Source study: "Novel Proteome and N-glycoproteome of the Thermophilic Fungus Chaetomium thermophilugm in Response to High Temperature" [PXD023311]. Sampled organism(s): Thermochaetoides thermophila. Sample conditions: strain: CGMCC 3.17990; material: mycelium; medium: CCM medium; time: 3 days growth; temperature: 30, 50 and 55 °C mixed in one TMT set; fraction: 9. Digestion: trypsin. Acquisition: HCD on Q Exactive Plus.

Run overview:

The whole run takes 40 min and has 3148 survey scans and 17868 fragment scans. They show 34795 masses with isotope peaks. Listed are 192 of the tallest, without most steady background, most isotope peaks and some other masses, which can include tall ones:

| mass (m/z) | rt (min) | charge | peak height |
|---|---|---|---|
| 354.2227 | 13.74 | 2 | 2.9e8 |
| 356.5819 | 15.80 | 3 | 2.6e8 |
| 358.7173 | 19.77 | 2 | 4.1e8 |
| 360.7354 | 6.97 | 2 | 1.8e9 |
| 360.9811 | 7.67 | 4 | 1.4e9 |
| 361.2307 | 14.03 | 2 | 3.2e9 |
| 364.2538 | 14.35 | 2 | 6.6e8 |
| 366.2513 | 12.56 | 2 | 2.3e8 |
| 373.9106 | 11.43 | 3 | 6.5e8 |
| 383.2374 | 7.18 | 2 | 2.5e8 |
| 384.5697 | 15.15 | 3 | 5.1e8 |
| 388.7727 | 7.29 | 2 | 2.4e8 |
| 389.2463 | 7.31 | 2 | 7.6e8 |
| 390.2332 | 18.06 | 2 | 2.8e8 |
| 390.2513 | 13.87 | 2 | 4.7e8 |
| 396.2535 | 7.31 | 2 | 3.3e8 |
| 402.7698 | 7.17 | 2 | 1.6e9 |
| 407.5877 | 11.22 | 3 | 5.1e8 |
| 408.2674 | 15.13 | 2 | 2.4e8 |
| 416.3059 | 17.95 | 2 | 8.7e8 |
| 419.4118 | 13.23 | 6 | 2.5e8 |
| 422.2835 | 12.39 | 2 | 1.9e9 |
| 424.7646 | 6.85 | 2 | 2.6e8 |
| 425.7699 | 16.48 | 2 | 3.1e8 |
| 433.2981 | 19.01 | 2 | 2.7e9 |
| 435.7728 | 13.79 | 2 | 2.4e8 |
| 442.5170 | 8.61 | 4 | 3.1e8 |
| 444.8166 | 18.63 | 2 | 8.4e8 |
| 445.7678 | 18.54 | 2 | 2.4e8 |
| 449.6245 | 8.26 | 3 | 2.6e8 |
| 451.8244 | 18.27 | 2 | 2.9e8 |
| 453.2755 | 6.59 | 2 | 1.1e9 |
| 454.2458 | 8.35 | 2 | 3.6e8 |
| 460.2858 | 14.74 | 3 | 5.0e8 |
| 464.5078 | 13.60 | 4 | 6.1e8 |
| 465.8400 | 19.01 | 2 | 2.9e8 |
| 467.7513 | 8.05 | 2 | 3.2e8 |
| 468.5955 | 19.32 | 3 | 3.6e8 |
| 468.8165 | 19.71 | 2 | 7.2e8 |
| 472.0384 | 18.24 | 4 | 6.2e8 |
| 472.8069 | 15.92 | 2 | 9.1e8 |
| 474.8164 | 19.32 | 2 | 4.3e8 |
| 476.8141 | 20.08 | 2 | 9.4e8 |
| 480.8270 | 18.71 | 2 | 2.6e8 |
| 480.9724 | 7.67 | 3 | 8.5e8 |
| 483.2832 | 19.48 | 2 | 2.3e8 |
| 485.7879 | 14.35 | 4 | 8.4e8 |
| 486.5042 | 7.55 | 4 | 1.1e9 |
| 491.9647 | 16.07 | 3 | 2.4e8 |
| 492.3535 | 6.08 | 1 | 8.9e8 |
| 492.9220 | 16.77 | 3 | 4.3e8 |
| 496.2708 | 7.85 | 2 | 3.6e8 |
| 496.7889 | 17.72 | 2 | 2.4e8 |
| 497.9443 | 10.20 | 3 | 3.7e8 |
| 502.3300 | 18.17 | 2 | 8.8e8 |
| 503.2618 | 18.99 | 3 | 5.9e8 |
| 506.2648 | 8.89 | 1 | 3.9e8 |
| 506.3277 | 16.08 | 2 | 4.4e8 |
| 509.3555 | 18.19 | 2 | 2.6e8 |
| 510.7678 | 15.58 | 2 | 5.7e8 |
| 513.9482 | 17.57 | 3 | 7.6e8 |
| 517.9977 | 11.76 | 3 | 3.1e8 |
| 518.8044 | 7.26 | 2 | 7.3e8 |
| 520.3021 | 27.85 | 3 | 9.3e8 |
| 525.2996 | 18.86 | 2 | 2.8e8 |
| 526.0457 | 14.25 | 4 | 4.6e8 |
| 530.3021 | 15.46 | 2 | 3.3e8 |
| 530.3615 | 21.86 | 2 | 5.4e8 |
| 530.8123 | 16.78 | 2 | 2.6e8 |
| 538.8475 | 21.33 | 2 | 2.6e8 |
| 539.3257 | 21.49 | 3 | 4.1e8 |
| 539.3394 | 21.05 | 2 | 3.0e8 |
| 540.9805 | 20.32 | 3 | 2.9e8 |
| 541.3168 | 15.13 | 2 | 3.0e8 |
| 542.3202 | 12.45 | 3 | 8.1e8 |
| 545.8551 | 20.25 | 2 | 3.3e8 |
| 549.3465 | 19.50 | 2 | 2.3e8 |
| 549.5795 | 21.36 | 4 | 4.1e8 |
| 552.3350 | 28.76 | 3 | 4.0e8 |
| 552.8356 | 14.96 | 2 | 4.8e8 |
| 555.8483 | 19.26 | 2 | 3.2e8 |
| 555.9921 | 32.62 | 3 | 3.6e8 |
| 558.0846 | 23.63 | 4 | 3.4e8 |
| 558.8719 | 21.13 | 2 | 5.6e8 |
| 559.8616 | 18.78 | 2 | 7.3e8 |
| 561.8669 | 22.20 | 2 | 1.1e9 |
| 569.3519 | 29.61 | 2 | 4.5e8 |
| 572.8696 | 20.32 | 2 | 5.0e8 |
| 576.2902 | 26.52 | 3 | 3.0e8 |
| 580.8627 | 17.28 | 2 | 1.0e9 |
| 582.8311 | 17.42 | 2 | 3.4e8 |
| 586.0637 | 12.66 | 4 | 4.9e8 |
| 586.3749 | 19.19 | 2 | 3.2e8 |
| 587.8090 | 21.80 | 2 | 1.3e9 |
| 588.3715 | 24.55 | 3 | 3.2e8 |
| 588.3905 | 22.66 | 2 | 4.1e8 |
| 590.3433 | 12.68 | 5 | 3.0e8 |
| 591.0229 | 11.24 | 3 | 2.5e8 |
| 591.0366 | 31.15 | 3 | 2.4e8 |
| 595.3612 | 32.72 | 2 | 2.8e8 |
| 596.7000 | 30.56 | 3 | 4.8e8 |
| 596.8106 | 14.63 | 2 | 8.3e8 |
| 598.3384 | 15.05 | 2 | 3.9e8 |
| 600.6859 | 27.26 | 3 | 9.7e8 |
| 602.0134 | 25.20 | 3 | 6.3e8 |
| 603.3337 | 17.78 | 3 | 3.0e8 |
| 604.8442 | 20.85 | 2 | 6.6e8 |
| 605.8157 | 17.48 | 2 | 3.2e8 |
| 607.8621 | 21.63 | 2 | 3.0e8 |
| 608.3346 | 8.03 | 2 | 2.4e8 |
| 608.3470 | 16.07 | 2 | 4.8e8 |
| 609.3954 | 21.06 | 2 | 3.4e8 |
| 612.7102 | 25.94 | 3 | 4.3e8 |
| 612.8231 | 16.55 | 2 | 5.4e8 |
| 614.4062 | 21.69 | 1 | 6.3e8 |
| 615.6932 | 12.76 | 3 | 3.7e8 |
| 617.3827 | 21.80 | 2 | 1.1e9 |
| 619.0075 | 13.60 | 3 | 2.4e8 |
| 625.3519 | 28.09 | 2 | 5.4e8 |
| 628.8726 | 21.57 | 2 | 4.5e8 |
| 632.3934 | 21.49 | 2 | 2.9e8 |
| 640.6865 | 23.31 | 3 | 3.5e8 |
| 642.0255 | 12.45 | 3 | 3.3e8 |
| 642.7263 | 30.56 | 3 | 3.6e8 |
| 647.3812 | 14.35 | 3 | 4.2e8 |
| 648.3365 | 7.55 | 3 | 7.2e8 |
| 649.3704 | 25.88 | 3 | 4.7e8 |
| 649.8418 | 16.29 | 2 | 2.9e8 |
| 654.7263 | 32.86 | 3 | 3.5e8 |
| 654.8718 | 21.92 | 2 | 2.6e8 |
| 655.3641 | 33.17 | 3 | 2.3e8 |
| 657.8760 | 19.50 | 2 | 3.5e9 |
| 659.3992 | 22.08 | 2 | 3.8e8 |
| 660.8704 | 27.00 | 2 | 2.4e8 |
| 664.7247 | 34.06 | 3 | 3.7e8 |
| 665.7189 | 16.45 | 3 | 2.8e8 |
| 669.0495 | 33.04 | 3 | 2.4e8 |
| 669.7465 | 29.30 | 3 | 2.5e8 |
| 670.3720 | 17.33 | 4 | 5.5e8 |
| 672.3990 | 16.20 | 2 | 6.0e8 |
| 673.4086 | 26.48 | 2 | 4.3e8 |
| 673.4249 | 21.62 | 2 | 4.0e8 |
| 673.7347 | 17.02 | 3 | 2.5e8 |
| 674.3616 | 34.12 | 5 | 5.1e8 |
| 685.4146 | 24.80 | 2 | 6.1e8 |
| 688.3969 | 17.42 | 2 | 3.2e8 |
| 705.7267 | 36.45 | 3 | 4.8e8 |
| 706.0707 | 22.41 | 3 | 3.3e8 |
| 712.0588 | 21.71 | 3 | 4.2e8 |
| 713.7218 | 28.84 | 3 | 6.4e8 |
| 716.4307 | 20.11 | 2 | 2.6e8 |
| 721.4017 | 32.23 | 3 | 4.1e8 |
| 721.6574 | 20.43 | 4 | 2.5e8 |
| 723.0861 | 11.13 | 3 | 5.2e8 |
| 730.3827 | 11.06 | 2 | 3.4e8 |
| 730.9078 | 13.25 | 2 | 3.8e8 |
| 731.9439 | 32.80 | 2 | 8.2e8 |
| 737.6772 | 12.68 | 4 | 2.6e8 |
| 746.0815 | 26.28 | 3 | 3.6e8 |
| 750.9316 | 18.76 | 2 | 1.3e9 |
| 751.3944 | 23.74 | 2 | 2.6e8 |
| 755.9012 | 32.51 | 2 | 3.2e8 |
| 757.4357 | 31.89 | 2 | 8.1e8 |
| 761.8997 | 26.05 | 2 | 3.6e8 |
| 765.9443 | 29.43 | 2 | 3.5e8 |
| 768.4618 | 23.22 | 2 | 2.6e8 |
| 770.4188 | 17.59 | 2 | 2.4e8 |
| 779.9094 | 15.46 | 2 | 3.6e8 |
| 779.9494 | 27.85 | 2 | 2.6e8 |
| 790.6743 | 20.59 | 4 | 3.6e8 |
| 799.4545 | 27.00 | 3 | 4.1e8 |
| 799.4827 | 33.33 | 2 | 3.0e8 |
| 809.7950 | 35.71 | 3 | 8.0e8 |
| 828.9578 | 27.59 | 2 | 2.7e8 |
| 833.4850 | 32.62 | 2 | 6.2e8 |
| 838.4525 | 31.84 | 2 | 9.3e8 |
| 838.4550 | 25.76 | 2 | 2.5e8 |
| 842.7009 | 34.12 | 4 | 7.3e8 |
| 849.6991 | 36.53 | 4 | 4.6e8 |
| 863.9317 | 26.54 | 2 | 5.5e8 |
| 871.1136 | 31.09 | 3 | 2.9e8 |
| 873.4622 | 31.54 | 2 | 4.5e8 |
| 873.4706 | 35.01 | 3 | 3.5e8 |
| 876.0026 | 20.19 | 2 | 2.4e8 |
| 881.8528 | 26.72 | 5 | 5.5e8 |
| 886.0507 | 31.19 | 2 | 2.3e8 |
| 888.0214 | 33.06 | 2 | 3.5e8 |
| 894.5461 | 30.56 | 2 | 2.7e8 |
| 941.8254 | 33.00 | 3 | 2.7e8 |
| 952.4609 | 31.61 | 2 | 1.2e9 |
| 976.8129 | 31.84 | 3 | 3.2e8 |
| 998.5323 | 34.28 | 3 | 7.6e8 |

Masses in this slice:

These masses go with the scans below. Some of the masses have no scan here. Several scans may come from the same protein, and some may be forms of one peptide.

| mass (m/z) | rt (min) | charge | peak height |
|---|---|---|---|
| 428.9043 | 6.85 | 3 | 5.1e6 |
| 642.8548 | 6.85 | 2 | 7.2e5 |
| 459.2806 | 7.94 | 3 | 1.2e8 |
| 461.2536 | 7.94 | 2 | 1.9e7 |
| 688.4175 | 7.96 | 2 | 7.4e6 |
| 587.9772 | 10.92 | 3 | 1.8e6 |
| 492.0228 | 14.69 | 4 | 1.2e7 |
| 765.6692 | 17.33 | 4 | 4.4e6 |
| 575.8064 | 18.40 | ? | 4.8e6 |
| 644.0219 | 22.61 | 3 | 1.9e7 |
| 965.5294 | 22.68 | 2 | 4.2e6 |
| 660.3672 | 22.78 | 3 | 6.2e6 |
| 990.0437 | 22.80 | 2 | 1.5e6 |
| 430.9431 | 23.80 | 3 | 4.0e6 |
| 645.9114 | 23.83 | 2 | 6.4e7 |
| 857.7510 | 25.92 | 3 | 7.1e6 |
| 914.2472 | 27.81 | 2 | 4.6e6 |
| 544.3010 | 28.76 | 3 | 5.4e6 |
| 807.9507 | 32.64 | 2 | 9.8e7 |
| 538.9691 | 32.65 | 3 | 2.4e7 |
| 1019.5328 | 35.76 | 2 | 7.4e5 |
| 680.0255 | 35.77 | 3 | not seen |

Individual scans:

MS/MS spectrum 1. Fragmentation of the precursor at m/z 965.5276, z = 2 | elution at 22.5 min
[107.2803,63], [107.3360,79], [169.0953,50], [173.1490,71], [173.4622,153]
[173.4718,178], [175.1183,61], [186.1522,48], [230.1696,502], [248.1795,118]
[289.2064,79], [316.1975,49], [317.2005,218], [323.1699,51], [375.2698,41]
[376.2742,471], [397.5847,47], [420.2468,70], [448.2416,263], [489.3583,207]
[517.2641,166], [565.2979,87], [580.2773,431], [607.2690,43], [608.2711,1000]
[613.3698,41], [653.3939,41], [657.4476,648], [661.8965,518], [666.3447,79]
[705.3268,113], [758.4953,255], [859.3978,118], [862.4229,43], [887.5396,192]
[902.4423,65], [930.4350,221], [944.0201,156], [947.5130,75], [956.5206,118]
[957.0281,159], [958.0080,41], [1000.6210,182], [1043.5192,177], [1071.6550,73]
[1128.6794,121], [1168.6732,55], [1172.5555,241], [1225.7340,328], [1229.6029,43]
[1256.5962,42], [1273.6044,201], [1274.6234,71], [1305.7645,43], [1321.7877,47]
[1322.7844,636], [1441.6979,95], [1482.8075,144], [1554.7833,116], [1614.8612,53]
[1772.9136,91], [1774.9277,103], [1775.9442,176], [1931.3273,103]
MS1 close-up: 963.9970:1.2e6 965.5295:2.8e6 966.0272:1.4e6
Candidate: (tmt)-SMC(cam)PPGALETPAIK(tmt) (0.99)
From: glutaryl-CoA dehydrogenase (ETF) (CTHT_0016680, G0S2B8, Chaetomium thermophilum)
Peaks accounted for:
608.2711,b3
657.4476,y4
1322.7844,y11
661.8965,y11 2+
230.1696,tag ion
376.2742,y1
580.2773,a3
1225.7340,y10
448.2416,b2
758.4953,y5
1172.5555,b9
930.4350,b7
317.2005,b1
489.3583,y2
1273.6044,b10
887.5396,y6
1000.6210,y7
1043.5192,b8
957.0281,precursor-H2O 2+ iso1
1482.8075,y12
1128.6794,y9
956.5206,precursor-H2O 2+
859.3978,b6
1554.7833,b13
705.3268,b4
1441.6979,b12
565.2979,internal PPGALE
289.2064,a1
1071.6550,y8
420.2468,a2
902.4423,a7
323.1699,internal PPGA
169.0953,internal PA
1305.7645,y11-NH3
613.3698,y10 2+

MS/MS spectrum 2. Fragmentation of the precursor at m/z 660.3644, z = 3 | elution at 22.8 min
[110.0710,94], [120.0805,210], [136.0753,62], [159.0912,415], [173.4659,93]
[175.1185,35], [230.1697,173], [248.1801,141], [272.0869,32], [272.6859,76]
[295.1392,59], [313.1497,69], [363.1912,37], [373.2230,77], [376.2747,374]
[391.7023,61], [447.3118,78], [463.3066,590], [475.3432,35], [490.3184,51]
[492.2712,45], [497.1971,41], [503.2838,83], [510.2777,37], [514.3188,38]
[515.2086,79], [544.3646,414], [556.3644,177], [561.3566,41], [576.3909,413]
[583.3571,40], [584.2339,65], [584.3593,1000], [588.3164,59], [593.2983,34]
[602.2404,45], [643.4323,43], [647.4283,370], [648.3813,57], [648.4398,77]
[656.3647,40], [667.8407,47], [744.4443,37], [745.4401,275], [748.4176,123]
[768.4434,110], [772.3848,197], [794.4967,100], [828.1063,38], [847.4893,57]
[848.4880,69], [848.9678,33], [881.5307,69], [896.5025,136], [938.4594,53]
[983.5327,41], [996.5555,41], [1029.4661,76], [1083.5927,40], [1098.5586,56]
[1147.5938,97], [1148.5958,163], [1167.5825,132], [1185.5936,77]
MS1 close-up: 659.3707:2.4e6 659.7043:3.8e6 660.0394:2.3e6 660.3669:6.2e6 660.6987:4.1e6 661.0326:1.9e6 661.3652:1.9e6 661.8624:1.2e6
Candidate: (tmt)-SGPLPSQSDSFALSK(tmt) (0.99)
From: FHA domain-containing protein (CTHT_0017490, G0S2J9, Chaetomium thermophilum)
Peaks accounted for:
584.3593,b4
463.3066,y2
576.3909,y3
376.2747,y1
647.4283,y4
120.0805,imm(F)
556.3644,a4
230.1697,tag ion
896.5025,b7
1167.5825,b10-H2O
768.4434,b6
794.4967,y5
515.2086,internal PSQSD
1185.5936,b10
313.1497,internal PSQ
881.5307,y6
295.1392,internal PSQ-H2O
1098.5586,b9
602.2404,internal PSQSDS
983.5327,b8
996.5555,y7
1083.5927,y8
Likely also present: (tmt)-QGVAYVNGEWVPAK(tmt) (3+, m/z 659.37): y2 447.3118, b3 514.3188, y3 544.3646, y4 643.4323, b5 748.4176, b6 847.4893, b9 1147.5938

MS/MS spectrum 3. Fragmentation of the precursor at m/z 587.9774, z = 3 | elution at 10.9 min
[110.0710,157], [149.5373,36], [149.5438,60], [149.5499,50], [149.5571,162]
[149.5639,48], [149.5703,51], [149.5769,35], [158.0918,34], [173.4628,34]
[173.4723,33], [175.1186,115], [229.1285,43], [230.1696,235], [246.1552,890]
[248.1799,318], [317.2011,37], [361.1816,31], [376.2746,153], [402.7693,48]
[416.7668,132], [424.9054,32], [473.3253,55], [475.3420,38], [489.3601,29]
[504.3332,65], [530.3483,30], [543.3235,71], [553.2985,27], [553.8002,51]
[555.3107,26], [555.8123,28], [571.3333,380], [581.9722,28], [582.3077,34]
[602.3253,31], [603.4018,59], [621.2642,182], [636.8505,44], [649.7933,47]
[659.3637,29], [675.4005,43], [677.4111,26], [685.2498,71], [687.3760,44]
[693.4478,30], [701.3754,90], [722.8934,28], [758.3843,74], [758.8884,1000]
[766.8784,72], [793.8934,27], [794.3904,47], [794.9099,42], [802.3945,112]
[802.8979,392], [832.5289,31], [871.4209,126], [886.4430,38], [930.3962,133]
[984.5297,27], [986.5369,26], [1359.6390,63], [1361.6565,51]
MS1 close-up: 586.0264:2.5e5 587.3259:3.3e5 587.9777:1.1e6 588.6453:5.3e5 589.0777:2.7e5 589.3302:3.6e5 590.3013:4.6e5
Candidate: (tmt)-STGK(tmt)PPDMEDAR (0.99)
From: Cns1/TTC4 wheel domain-containing protein (CTHT_0038690, G0S8N2, Chaetomium thermophilum)
Peaks accounted for:
758.8884,b10 2+
246.1552,y2
571.3333,b7 2+
230.1696,tag ion
621.2642,y5
930.3962,y8
416.7668,b4 2+
175.1186,y1
701.3754,b9 2+
685.2498,internal PPDMED
636.8505,b8 2+
229.1285,y2-NH3
317.2011,b1
158.0918,y1-NH3
582.3077,precursor-H2O 3+ iso1
361.1816,y3
832.5289,b4
581.9722,precursor-H2O 3+

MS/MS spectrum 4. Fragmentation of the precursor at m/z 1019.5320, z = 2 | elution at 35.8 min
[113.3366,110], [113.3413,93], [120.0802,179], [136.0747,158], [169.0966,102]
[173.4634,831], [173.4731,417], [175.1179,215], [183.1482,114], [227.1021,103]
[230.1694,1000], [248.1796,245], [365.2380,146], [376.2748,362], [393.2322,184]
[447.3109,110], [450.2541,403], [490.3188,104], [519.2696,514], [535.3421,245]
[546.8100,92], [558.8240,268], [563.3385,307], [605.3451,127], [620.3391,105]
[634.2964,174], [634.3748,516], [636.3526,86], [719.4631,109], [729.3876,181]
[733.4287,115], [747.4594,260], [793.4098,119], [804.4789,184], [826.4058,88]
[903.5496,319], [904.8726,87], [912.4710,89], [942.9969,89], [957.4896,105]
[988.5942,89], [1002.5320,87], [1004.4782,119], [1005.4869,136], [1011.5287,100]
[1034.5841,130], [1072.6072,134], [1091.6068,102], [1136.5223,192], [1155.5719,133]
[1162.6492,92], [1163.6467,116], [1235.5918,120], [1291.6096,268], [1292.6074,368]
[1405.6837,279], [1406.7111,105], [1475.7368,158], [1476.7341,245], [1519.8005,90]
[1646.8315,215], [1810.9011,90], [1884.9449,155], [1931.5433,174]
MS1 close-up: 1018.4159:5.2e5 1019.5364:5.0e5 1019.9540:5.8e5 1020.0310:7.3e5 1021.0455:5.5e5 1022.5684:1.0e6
Candidate: (tmt)-YGIALGVMGALEDC(cam)IAR (0.99)
From: glutaryl-CoA dehydrogenase (ETF) (CTHT_0016680, G0S2B8, Chaetomium thermophilum)
Peaks accounted for:
230.1694,tag ion
634.3748,b4
519.2696,y4
450.2541,b2
1292.6074,y12 iso1
903.5496,b7
563.3385,b3
1291.6096,y12
747.4594,b5
1476.7341,y14 iso1
535.3421,a3
175.1179,y1
393.2322,b1
804.4789,b6
634.2964,y5
1475.7368,y14
136.0747,imm(Y)
365.2380,a1
1005.4869,y9 iso1
1034.5841,b8
1004.4782,y9
1163.6467,b10 iso1
719.4631,a5
1091.6068,b9
1162.6492,b10
1519.8005,b13

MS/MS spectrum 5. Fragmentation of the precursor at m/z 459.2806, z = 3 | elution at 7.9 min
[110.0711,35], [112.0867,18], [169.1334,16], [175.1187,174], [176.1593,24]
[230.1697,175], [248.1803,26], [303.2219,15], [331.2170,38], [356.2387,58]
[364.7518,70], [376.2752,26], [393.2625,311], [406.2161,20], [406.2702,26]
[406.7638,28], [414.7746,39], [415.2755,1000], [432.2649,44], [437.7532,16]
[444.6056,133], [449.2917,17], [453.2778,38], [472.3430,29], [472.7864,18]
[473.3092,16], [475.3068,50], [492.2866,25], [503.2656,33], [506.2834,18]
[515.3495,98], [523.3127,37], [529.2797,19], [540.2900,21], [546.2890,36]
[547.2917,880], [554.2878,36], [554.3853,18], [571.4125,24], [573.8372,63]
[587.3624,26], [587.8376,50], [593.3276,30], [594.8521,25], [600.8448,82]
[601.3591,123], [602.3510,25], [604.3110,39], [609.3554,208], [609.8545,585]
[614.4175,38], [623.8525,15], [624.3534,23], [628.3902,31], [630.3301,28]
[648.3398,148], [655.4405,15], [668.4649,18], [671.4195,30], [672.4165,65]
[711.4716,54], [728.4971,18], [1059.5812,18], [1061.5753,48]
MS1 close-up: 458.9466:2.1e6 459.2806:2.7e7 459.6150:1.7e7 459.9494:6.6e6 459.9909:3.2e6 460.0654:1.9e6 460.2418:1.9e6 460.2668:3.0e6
Candidate: (tmt)-TTDTPVK(tmt)R (0.99)
From: Uncharacterized protein (CTHT_0060070, G0SEX8, Chaetomium thermophilum)
Peaks accounted for:
415.2755,y5 2+
547.2917,b3
230.1697,tag ion
175.1187,y1
648.3398,b4
601.3591,b7 2+
515.3495,y2-NH3
364.7518,y4 2+
356.2387,y4-NH3 2+
711.4716,y4-NH3
432.2649,b2
331.2170,b1
614.4175,y3-NH3
453.2778,precursor-H2O 3+
523.3127,y7 2+
630.3301,b4-H2O
406.7638,y5-NH3 2+
406.2702,y5-H2O 2+
529.2797,b3-H2O
554.3853,internal PVK(tmt)
728.4971,y4
472.7864,y6 2+
112.0867,imm(R-NH3)
303.2219,a1

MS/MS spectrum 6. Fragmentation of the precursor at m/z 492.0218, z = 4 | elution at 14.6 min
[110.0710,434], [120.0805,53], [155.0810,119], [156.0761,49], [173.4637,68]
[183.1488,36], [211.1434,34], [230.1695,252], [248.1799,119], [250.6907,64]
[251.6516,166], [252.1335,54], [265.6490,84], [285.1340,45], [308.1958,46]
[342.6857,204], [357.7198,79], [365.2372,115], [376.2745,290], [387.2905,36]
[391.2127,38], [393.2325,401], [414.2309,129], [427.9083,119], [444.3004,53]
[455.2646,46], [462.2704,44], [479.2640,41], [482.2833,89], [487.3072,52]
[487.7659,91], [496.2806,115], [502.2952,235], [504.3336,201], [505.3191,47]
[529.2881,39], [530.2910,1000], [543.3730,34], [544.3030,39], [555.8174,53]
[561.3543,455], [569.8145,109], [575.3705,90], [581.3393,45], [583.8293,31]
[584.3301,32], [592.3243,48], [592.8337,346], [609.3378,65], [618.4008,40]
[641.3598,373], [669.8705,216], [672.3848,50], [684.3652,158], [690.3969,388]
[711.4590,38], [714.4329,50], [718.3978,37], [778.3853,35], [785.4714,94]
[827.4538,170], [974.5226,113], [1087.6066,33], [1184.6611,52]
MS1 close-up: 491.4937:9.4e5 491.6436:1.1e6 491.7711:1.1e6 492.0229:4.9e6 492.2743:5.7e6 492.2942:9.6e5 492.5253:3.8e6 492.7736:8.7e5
Candidate: (tmt)-YHPGPPIFHEGQK(tmt) (0.99)
From: Uncharacterized protein (CTHT_0060070, G0SEX8, Chaetomium thermophilum)
Peaks accounted for:
530.2910,b2
561.3543,y3
110.0710,imm(H)
393.2325,b1
690.3969,y4
641.3598,y9 2+
592.8337,y8 2+
376.2745,y1
230.1695,tag ion
502.2952,a2
669.8705,y10 2+
342.6857,b4 2+
504.3336,y2
827.4538,y5
684.3652,b4
414.2309,y5 2+
427.9083,y9 3+
155.0810,internal PG
496.2806,b7 2+
365.2372,a1
974.5226,y6
569.8145,b8 2+
487.7659,y6 2+
265.6490,b2 2+
609.3378,b3-H2O
252.1335,internal PGP
120.0805,imm(F)
487.3072,y2-NH3
1184.6611,y8
672.3848,y4-H2O
592.3243,internal PPIFH
455.2646,internal PPIF
308.1958,internal PPI
285.1340,internal FH
462.2704,internal PGPPI
479.2640,y11 3+
544.3030,y7 2+
391.2127,b5 2+
718.3978,y11 2+
183.1488,internal PI-CO
211.1434,internal PI
1087.6066,y7
584.3301,y8-H2O 2+ iso1
583.8293,y8-H2O 2+

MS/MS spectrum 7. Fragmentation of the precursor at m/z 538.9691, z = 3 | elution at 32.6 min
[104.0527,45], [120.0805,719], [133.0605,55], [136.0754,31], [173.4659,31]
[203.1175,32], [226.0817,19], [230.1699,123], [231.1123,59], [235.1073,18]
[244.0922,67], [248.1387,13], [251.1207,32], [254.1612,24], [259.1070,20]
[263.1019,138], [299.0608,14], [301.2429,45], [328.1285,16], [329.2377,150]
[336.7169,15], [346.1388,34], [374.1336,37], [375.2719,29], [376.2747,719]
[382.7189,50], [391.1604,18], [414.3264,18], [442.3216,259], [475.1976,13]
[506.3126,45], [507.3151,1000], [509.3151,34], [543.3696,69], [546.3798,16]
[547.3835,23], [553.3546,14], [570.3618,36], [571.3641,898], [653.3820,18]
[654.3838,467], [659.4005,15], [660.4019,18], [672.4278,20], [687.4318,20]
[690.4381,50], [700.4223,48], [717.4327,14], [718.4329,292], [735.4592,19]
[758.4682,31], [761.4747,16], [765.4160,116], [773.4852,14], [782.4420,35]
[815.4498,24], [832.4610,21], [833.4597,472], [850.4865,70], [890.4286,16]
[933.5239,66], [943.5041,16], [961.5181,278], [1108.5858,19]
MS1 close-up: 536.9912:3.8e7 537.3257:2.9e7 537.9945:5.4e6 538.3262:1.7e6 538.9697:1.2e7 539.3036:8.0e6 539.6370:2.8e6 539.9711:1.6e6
Candidate: (tmt)-VLEFDQFMK(tmt) (0.99)
From: Uncharacterized protein (CTHT_0060070, G0SEX8, Chaetomium thermophilum)
Peaks accounted for:
507.3151,y2
571.3641,b3
120.0805,imm(F)
376.2747,y1
833.4597,b5
654.3838,y3
718.4329,b4
961.5181,b6
442.3216,b2
329.2377,b1
263.1019,internal FD
230.1699,tag ion
765.4160,y4-NH3
543.3696,a3
244.0922,internal DQ
933.5239,a6
690.4381,a4
700.4223,b4-H2O
104.0527,imm(M)
301.2429,a1
782.4420,y4
815.4498,b5-H2O
254.1612,y2 2+
1108.5858,b7
235.1073,internal FD-CO
414.3264,a2
391.1604,internal FDQ
943.5041,b6-H2O
553.3546,b3-H2O

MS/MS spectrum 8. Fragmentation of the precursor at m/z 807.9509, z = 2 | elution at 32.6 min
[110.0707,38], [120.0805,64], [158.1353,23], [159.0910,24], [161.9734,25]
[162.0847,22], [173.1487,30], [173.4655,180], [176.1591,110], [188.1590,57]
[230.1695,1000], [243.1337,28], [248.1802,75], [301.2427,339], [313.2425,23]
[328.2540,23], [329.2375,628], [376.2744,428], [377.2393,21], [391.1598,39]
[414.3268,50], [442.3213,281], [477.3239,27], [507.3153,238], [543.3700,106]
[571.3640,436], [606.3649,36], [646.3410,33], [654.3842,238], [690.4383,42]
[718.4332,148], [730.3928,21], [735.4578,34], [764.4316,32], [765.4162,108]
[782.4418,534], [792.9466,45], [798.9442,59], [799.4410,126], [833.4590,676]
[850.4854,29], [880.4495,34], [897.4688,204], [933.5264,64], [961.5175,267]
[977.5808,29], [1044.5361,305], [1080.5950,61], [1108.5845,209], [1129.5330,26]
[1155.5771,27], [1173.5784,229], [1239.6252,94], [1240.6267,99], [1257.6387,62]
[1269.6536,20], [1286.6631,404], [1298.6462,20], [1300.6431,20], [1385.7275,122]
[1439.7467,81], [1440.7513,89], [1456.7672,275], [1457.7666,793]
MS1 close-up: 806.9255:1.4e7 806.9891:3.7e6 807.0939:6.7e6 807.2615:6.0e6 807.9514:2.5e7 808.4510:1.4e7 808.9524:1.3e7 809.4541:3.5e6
The same neutral mass as scan 7, at another charge and at about the same time. The peaks in common include that scan's b4, b5, b6, b7, y1, y2, y3 and y4.
Candidate: (tmt)-VLEFDQFMK(tmt) (0.99)
From: Uncharacterized protein (CTHT_0060070, G0SEX8, Chaetomium thermophilum)
Peaks accounted for:
230.1695,tag ion
833.4590,b5
329.2375,b1
782.4418,y4
571.3640,b3
376.2744,y1
1286.6631,y8
301.2427,a1
1044.5361,y6
442.3213,b2
961.5175,b6
654.3842,y3
507.3153,y2
1173.5784,y7
1108.5845,b7
897.4688,y5
718.4332,b4
799.4410,precursor-NH3 2+
765.4162,y4-NH3
543.3700,a3
1240.6267,b8 iso1
1239.6252,b8
933.5264,a6
120.0805,imm(F)
1080.5950,a7
798.9442,precursor-H2O 2+
414.3268,a2
690.4383,a4
391.1598,internal FDQ
880.4495,y5-NH3
764.4316,y4-H2O
243.1337,internal LE
1155.5771,y7-H2O

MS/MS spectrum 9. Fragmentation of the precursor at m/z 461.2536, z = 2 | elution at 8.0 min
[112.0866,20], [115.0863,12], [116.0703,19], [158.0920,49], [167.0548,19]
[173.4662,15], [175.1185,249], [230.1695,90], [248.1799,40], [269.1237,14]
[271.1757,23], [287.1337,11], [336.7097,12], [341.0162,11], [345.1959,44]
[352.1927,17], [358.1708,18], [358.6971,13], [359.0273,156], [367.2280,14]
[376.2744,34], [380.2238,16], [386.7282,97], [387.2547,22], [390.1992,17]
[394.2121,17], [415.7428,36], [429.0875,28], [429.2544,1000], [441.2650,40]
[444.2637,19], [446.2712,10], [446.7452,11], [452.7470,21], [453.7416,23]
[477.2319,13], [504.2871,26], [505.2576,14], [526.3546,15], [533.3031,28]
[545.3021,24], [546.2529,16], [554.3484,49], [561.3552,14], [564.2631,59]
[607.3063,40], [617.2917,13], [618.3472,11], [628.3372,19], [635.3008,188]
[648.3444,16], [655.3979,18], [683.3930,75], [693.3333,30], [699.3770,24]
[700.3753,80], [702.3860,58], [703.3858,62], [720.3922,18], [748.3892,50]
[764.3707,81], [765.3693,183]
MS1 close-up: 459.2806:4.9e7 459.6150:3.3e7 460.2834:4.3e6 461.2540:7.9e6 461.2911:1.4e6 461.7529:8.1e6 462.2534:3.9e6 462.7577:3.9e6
Candidate: unidentified

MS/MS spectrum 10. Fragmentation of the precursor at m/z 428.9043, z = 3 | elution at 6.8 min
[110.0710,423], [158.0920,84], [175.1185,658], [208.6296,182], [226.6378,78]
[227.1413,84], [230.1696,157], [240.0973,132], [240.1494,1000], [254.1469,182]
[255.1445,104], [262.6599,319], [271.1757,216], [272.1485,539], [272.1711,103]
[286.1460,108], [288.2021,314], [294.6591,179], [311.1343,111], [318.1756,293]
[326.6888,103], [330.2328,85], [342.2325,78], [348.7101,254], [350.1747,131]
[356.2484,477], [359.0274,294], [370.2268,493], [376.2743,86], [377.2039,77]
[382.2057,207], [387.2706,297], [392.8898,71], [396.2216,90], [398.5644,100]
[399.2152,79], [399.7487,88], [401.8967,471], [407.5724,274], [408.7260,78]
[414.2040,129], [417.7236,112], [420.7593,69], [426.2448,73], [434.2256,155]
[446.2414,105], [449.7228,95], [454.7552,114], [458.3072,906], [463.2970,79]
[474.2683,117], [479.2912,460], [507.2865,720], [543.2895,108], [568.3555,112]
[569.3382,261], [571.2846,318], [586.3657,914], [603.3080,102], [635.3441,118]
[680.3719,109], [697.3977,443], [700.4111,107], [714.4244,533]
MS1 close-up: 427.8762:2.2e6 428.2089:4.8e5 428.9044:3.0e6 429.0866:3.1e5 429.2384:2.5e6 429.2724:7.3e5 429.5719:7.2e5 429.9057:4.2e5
Candidate: (tmt)-M(ox)GHQQAVLR (0.99)
From: Endodeoxyribonuclease-like protein (CTHT_0030030, G0S8I7, Chaetomium thermophilum)
Peaks accounted for:
586.3657,y5
458.3072,y4
507.2865,b3-CH4SO
175.1185,y1
714.4244,y6
370.2268,b2-CH4SO
697.3977,y6-NH3
110.0710,imm(H)
571.2846,b3
288.2021,y2
387.2706,y3
407.5724,precursor-CH4SO 3+
569.3382,y5-NH3
271.1757,y2-NH3
230.1696,tag ion
434.2256,b2
350.1747,b4 2+
414.2040,b5 2+
635.3441,b4-CH4SO
454.7552,y8 2+
543.2895,a3
286.1460,b3 2+
446.2414,y8-NH3 2+
449.7228,b6 2+
158.0920,y1-NH3
377.2039,b1
426.2448,y7 2+

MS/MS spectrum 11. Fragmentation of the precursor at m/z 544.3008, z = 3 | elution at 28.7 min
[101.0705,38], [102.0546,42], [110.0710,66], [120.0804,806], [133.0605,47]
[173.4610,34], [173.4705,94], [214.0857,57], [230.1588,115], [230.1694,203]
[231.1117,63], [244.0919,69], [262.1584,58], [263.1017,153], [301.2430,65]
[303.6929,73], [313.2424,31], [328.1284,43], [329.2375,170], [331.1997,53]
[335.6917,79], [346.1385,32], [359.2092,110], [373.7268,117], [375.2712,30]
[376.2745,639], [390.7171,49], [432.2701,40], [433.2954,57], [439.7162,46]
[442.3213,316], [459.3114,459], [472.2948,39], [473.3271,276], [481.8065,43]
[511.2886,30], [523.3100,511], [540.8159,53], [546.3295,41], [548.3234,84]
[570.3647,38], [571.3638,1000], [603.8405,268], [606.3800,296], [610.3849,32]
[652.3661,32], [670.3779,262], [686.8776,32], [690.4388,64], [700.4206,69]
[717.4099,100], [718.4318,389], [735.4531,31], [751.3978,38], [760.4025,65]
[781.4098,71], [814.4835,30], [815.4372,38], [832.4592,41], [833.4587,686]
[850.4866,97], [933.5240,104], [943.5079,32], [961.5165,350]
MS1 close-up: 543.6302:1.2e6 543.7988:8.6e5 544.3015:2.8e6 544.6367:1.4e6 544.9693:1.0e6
Against scan 8, this peptide measures about 15.99 Da heavier. The peaks in common include that scan's b1, b2, b3, b4, b5, b6 and y1. Shifted by that mass: scan 8's y2 to 523.3100, y3 to 670.3779.
Candidate: (tmt)-VLEFDQFM(ox)K(tmt) (0.99)
From: Uncharacterized protein (CTHT_0060070, G0SEX8, Chaetomium thermophilum)
Peaks accounted for:
571.3638,b3
120.0804,imm(F)
833.4587,b5
376.2745,y1
523.3100,y2
459.3114,y2-CH4SO
718.4318,b4
961.5165,b6
442.3213,b2
606.3800,y3-CH4SO
670.3779,y3
230.1694,tag ion
329.2375,b1
263.1017,internal FD
230.1588,y2-CH4SO 2+
933.5240,a6
335.6917,y3 2+
303.6929,y3-CH4SO 2+
781.4098,y4-NH3
700.4206,b4-H2O
244.0919,internal DQ
301.2430,a1
690.4388,a4
262.1584,y2 2+
102.0546,imm(E)
101.0705,imm(Q)
652.3661,y3-H2O
943.5079,b6-H2O

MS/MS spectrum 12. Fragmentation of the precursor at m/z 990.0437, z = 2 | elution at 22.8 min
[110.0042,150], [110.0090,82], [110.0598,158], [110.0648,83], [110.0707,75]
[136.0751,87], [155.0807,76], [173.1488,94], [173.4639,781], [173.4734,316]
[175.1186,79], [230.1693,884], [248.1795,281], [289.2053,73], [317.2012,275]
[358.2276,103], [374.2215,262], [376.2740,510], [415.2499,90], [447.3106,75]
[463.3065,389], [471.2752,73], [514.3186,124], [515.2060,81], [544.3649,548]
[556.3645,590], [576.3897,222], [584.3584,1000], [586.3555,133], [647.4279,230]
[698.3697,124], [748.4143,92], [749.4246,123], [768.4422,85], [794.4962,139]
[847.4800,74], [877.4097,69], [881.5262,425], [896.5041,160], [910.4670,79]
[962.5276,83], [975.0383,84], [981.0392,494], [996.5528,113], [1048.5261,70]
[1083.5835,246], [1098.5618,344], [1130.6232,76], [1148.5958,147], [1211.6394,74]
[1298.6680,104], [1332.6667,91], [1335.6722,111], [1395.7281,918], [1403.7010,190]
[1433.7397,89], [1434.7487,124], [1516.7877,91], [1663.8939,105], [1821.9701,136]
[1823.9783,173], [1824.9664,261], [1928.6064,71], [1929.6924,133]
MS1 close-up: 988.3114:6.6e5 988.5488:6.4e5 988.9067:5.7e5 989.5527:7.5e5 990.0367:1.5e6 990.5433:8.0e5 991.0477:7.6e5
The same neutral mass as scan 2, in a different charge state and at about the same time. The peaks in common include that scan's y1, y2, y3, y4, y5, y6, y7 and y8.
Candidate: (tmt)-SGPLPSQSDSFALSK(tmt) (0.99)
From: FHA domain-containing protein (CTHT_0017490, G0S2J9, Chaetomium thermophilum)
Peaks accounted for:
584.3584,b4
1395.7281,y11
230.1693,tag ion
556.3645,a4
376.2740,y1
981.0392,precursor-H2O 2+
881.5262,y6
463.3065,y2
1098.5618,b9
317.2012,b1
374.2215,b2
1083.5835,y8
647.4279,y4
576.3897,y3
1403.7010,b12
896.5041,b7
794.4962,y5
698.3697,y11 2+
996.5528,y7
1298.6680,y10
1332.6667,b11
1516.7877,b13
768.4422,b6
515.2060,internal PSQSD
155.0807,internal GP
1211.6394,y9
289.2053,a1
471.2752,b3

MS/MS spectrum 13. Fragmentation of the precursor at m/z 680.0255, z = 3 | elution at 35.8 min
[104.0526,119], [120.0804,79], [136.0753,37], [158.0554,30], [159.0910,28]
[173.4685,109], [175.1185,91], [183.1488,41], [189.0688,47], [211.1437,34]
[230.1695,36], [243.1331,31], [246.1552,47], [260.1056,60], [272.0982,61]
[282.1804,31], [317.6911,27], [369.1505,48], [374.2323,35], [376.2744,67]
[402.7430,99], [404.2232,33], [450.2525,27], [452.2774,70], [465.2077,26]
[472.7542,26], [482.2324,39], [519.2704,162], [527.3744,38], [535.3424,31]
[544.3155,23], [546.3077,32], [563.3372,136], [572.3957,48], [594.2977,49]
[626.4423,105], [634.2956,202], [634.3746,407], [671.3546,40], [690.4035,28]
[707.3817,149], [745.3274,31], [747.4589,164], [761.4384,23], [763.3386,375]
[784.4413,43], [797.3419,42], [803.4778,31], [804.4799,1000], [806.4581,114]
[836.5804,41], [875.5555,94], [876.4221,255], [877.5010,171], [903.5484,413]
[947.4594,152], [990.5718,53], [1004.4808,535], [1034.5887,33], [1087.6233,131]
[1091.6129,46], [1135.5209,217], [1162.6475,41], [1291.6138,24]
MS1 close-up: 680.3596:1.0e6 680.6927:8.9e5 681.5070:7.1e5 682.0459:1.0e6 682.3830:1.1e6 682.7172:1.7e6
The same neutral mass as scan 4, in a different charge state and at about the same time. Shared peaks include scan 4's b8, b9, b10, y1, y4, y5, y9 and y12.
Candidate: (tmt)-YGIALGVMGALEDC(cam)IAR (0.99)
From: glutaryl-CoA dehydrogenase (ETF) (CTHT_0016680, G0S2B8, Chaetomium thermophilum)
Peaks accounted for:
804.4799,b6
1004.4808,y9
903.5484,b7
634.3746,b4
763.3386,y6
876.4221,y7
1135.5209,y10
634.2956,y5
747.4589,b5
519.2704,y4
947.4594,y8
563.3372,b3
104.0526,imm(M)
875.5555,a7
175.1185,y1
260.1056,internal MGA
189.0688,internal MG
246.1552,y2
1091.6129,b9
1162.6475,b10
136.0753,imm(Y)
230.1695,tag ion
1034.5887,b8
535.3424,a3
243.1331,internal LE
745.3274,y6-H2O
450.2525,b2
1291.6138,y12

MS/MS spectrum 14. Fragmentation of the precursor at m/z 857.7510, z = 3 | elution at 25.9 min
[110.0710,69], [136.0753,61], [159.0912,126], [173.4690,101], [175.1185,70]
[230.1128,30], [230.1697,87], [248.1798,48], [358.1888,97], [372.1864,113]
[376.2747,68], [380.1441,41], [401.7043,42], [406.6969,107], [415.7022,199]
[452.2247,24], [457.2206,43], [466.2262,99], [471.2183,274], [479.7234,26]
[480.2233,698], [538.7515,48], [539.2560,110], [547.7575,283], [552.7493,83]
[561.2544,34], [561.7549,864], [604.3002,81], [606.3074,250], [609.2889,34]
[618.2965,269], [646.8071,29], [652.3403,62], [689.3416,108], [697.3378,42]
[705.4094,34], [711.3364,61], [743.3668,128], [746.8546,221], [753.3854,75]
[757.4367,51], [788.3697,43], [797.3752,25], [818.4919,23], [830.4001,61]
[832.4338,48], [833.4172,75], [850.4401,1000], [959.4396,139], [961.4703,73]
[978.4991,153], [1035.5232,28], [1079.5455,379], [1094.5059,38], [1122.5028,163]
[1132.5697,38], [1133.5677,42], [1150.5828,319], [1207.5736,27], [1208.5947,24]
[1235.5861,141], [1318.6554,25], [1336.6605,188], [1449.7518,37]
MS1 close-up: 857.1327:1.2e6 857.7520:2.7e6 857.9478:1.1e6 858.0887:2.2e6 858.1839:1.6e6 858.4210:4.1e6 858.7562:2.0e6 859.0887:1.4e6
Candidate: (tmt)-FNDHSEYLWATQPTLSYNR (0.99)
From: Uncharacterized protein (CTHT_0073750, G0SHX9, Chaetomium thermophilum)
Peaks accounted for:
850.4401,y7
561.7549,b7 2+
480.2233,b6 2+
1079.5455,y9
1150.5828,y10
471.2183,b6-H2O 2+
618.2965,b8 2+
606.3074,b3
746.8546,b10 2+
415.7022,b5 2+
1336.6605,y11
1122.5028,b7
978.4991,y8
1235.5861,b8
959.4396,b6
743.3668,b4
159.0912,imm(W)
372.1864,b4 2+
539.2560,y4
406.6969,b5-H2O 2+
230.1697,tag ion
552.7493,b7-H2O 2+
833.4172,y7-NH3
753.3854,y6
961.4703,y8-NH3
175.1185,y1
110.0710,imm(H)
652.3403,y5
136.0753,imm(Y)
711.3364,b9 2+
830.4001,b5
832.4338,y7-H2O
788.3697,b11-H2O 2+
1133.5677,y10-H2O iso1
380.1441,internal SEY
1094.5059,a7
1132.5697,y10-H2O
1449.7518,y12
609.2889,b8-H2O 2+
230.1128,internal TQ
1318.6554,y11-H2O
797.3752,b11 2+
452.2247,y3

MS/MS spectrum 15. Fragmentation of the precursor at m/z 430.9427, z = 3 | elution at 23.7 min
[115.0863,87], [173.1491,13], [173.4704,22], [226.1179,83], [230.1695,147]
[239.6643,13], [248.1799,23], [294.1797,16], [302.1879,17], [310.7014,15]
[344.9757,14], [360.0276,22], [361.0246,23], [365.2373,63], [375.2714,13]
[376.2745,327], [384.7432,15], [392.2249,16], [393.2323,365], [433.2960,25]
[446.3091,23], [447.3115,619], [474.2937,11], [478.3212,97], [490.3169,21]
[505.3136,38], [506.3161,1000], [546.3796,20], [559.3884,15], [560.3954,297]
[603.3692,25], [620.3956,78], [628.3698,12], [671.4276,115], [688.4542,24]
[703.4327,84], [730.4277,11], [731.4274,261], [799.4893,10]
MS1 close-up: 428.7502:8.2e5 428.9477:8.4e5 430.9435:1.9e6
Candidate: (tmt)-YLPQLAK(tmt) (0.99)
From: glutaryl-CoA dehydrogenase (ETF) (CTHT_0016680, G0S2B8, Chaetomium thermophilum)
Peaks accounted for:
506.3161,b2
447.3115,y2
393.2323,b1
376.2745,y1
560.3954,y3
731.4274,b4
230.1695,tag ion
671.4276,y4-NH3
478.3212,a2
703.4327,a4
226.1179,internal PQ
365.2373,a1
603.3692,b3
688.4542,y4
384.7432,y5-NH3 2+

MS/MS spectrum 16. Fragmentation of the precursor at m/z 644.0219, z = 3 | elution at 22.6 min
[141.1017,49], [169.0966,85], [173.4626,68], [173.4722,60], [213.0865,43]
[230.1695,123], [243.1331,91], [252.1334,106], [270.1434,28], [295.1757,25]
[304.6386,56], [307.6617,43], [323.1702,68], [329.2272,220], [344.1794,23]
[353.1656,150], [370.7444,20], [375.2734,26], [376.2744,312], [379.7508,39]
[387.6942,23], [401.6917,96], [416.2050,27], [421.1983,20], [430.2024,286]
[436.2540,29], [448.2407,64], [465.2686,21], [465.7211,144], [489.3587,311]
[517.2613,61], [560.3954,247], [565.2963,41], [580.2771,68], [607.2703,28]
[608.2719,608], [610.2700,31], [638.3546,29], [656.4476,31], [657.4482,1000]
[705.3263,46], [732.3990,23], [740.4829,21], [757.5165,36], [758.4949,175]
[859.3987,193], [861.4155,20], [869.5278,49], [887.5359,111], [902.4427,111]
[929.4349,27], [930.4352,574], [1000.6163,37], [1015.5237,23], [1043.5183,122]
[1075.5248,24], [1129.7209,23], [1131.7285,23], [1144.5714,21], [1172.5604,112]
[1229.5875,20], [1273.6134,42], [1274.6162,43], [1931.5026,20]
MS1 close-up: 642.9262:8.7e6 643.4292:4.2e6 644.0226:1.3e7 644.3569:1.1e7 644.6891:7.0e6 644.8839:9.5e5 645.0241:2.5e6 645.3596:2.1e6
Same neutral mass as scan 1, at another charge and at about the same time. Recurring here: scan 1's b9, b10, y1, y2, y4, y5, y6 and y7.
Candidate: (tmt)-SMC(cam)PPGALETPAIK(tmt) (0.99)
From: glutaryl-CoA dehydrogenase (ETF) (CTHT_0016680, G0S2B8, Chaetomium thermophilum)
Peaks accounted for:
657.4482,y4
608.2719,b3
930.4352,b7
376.2744,y1
489.3587,y2
560.3954,y3
329.2272,y4 2+
859.3987,b6
758.4949,y5
230.1695,tag ion
1043.5183,b8
1172.5604,b9
887.5359,y6
902.4427,a7
252.1334,internal PPG
243.1331,internal LE
169.0966,internal PA
323.1702,internal PPGA
580.2771,a3
448.2407,b2
141.1017,internal PA-CO
869.5278,y6-H2O
705.3263,b4
1274.6162,b10 iso1
1273.6134,b10
565.2963,internal PPGALE
379.7508,y5 2+
1000.6163,y7
436.2540,internal PPGAL
270.1434,internal TPA
344.1794,internal LET
1015.5237,a8
1144.5714,a9
740.4829,y5-H2O
370.7444,y5-H2O 2+

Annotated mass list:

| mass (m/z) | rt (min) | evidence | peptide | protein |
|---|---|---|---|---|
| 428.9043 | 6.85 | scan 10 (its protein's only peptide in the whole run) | (tmt)-M(ox)GHQQAVLR | Endodeoxyribonuclease-like protein (G0S8I7) (rests on one peptide) |
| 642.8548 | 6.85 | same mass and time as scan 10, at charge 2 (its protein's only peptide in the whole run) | (tmt)-M(ox)GHQQAVLR | Endodeoxyribonuclease-like protein (G0S8I7) (rests on one peptide) |
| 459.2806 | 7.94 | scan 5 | (tmt)-TTDTPVK(tmt)R | Uncharacterized protein (G0SEX8) |
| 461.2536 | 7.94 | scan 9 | unlabelled | - |
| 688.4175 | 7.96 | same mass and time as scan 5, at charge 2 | (tmt)-TTDTPVK(tmt)R | Uncharacterized protein (G0SEX8) |
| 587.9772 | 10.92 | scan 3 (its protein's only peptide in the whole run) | (tmt)-STGK(tmt)PPDMEDAR | Cns1/TTC4 wheel domain-containing protein (G0S8N2) (rests on one peptide) |
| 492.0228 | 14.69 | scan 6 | (tmt)-YHPGPPIFHEGQK(tmt) | Uncharacterized protein (G0SEX8) |
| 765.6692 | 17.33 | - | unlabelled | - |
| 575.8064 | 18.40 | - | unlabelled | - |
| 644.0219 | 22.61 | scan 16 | (tmt)-SMC(cam)PPGALETPAIK(tmt) | glutaryl-CoA dehydrogenase (ETF) (G0S2B8) |
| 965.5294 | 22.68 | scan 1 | (tmt)-SMC(cam)PPGALETPAIK(tmt) | glutaryl-CoA dehydrogenase (ETF) (G0S2B8) |
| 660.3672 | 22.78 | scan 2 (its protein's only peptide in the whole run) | (tmt)-SGPLPSQSDSFALSK(tmt) | FHA domain-containing protein (G0S2J9) (rests on one peptide) |
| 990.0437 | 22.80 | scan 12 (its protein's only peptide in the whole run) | (tmt)-SGPLPSQSDSFALSK(tmt) | FHA domain-containing protein (G0S2J9) (rests on one peptide) |
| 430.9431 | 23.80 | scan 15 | (tmt)-YLPQLAK(tmt) | glutaryl-CoA dehydrogenase (ETF) (G0S2B8) |
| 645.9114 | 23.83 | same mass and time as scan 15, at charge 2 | (tmt)-YLPQLAK(tmt) | glutaryl-CoA dehydrogenase (ETF) (G0S2B8) |
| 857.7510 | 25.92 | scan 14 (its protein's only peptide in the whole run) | (tmt)-FNDHSEYLWATQPTLSYNR | Uncharacterized protein (G0SHX9) (rests on one peptide) |
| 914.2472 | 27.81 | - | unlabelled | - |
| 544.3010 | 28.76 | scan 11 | (tmt)-VLEFDQFM(ox)K(tmt) | Uncharacterized protein (G0SEX8) |
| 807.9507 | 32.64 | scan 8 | (tmt)-VLEFDQFMK(tmt) | Uncharacterized protein (G0SEX8) |
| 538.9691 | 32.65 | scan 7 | (tmt)-VLEFDQFMK(tmt) | Uncharacterized protein (G0SEX8) |
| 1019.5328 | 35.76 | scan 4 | (tmt)-YGIALGVMGALEDC(cam)IAR | glutaryl-CoA dehydrogenase (ETF) (G0S2B8) |
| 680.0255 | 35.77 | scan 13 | (tmt)-YGIALGVMGALEDC(cam)IAR | glutaryl-CoA dehydrogenase (ETF) (G0S2B8) |

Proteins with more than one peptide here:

- Scans 1, 4, 13, 15 and 16: 3 peptides of glutaryl-CoA dehydrogenase (ETF) (CTHT_0016680, G0S2B8, Chaetomium thermophilum). These scans cover residues 151-157, 230-243 and 287-303 of its 428 residues.
- Scans 5, 6, 7, 8 and 11: 3 peptides of Uncharacterized protein (CTHT_0060070, G0SEX8, Chaetomium thermophilum). These scans cover residues 27-39, 190-198 and 273-280 of its 339 residues.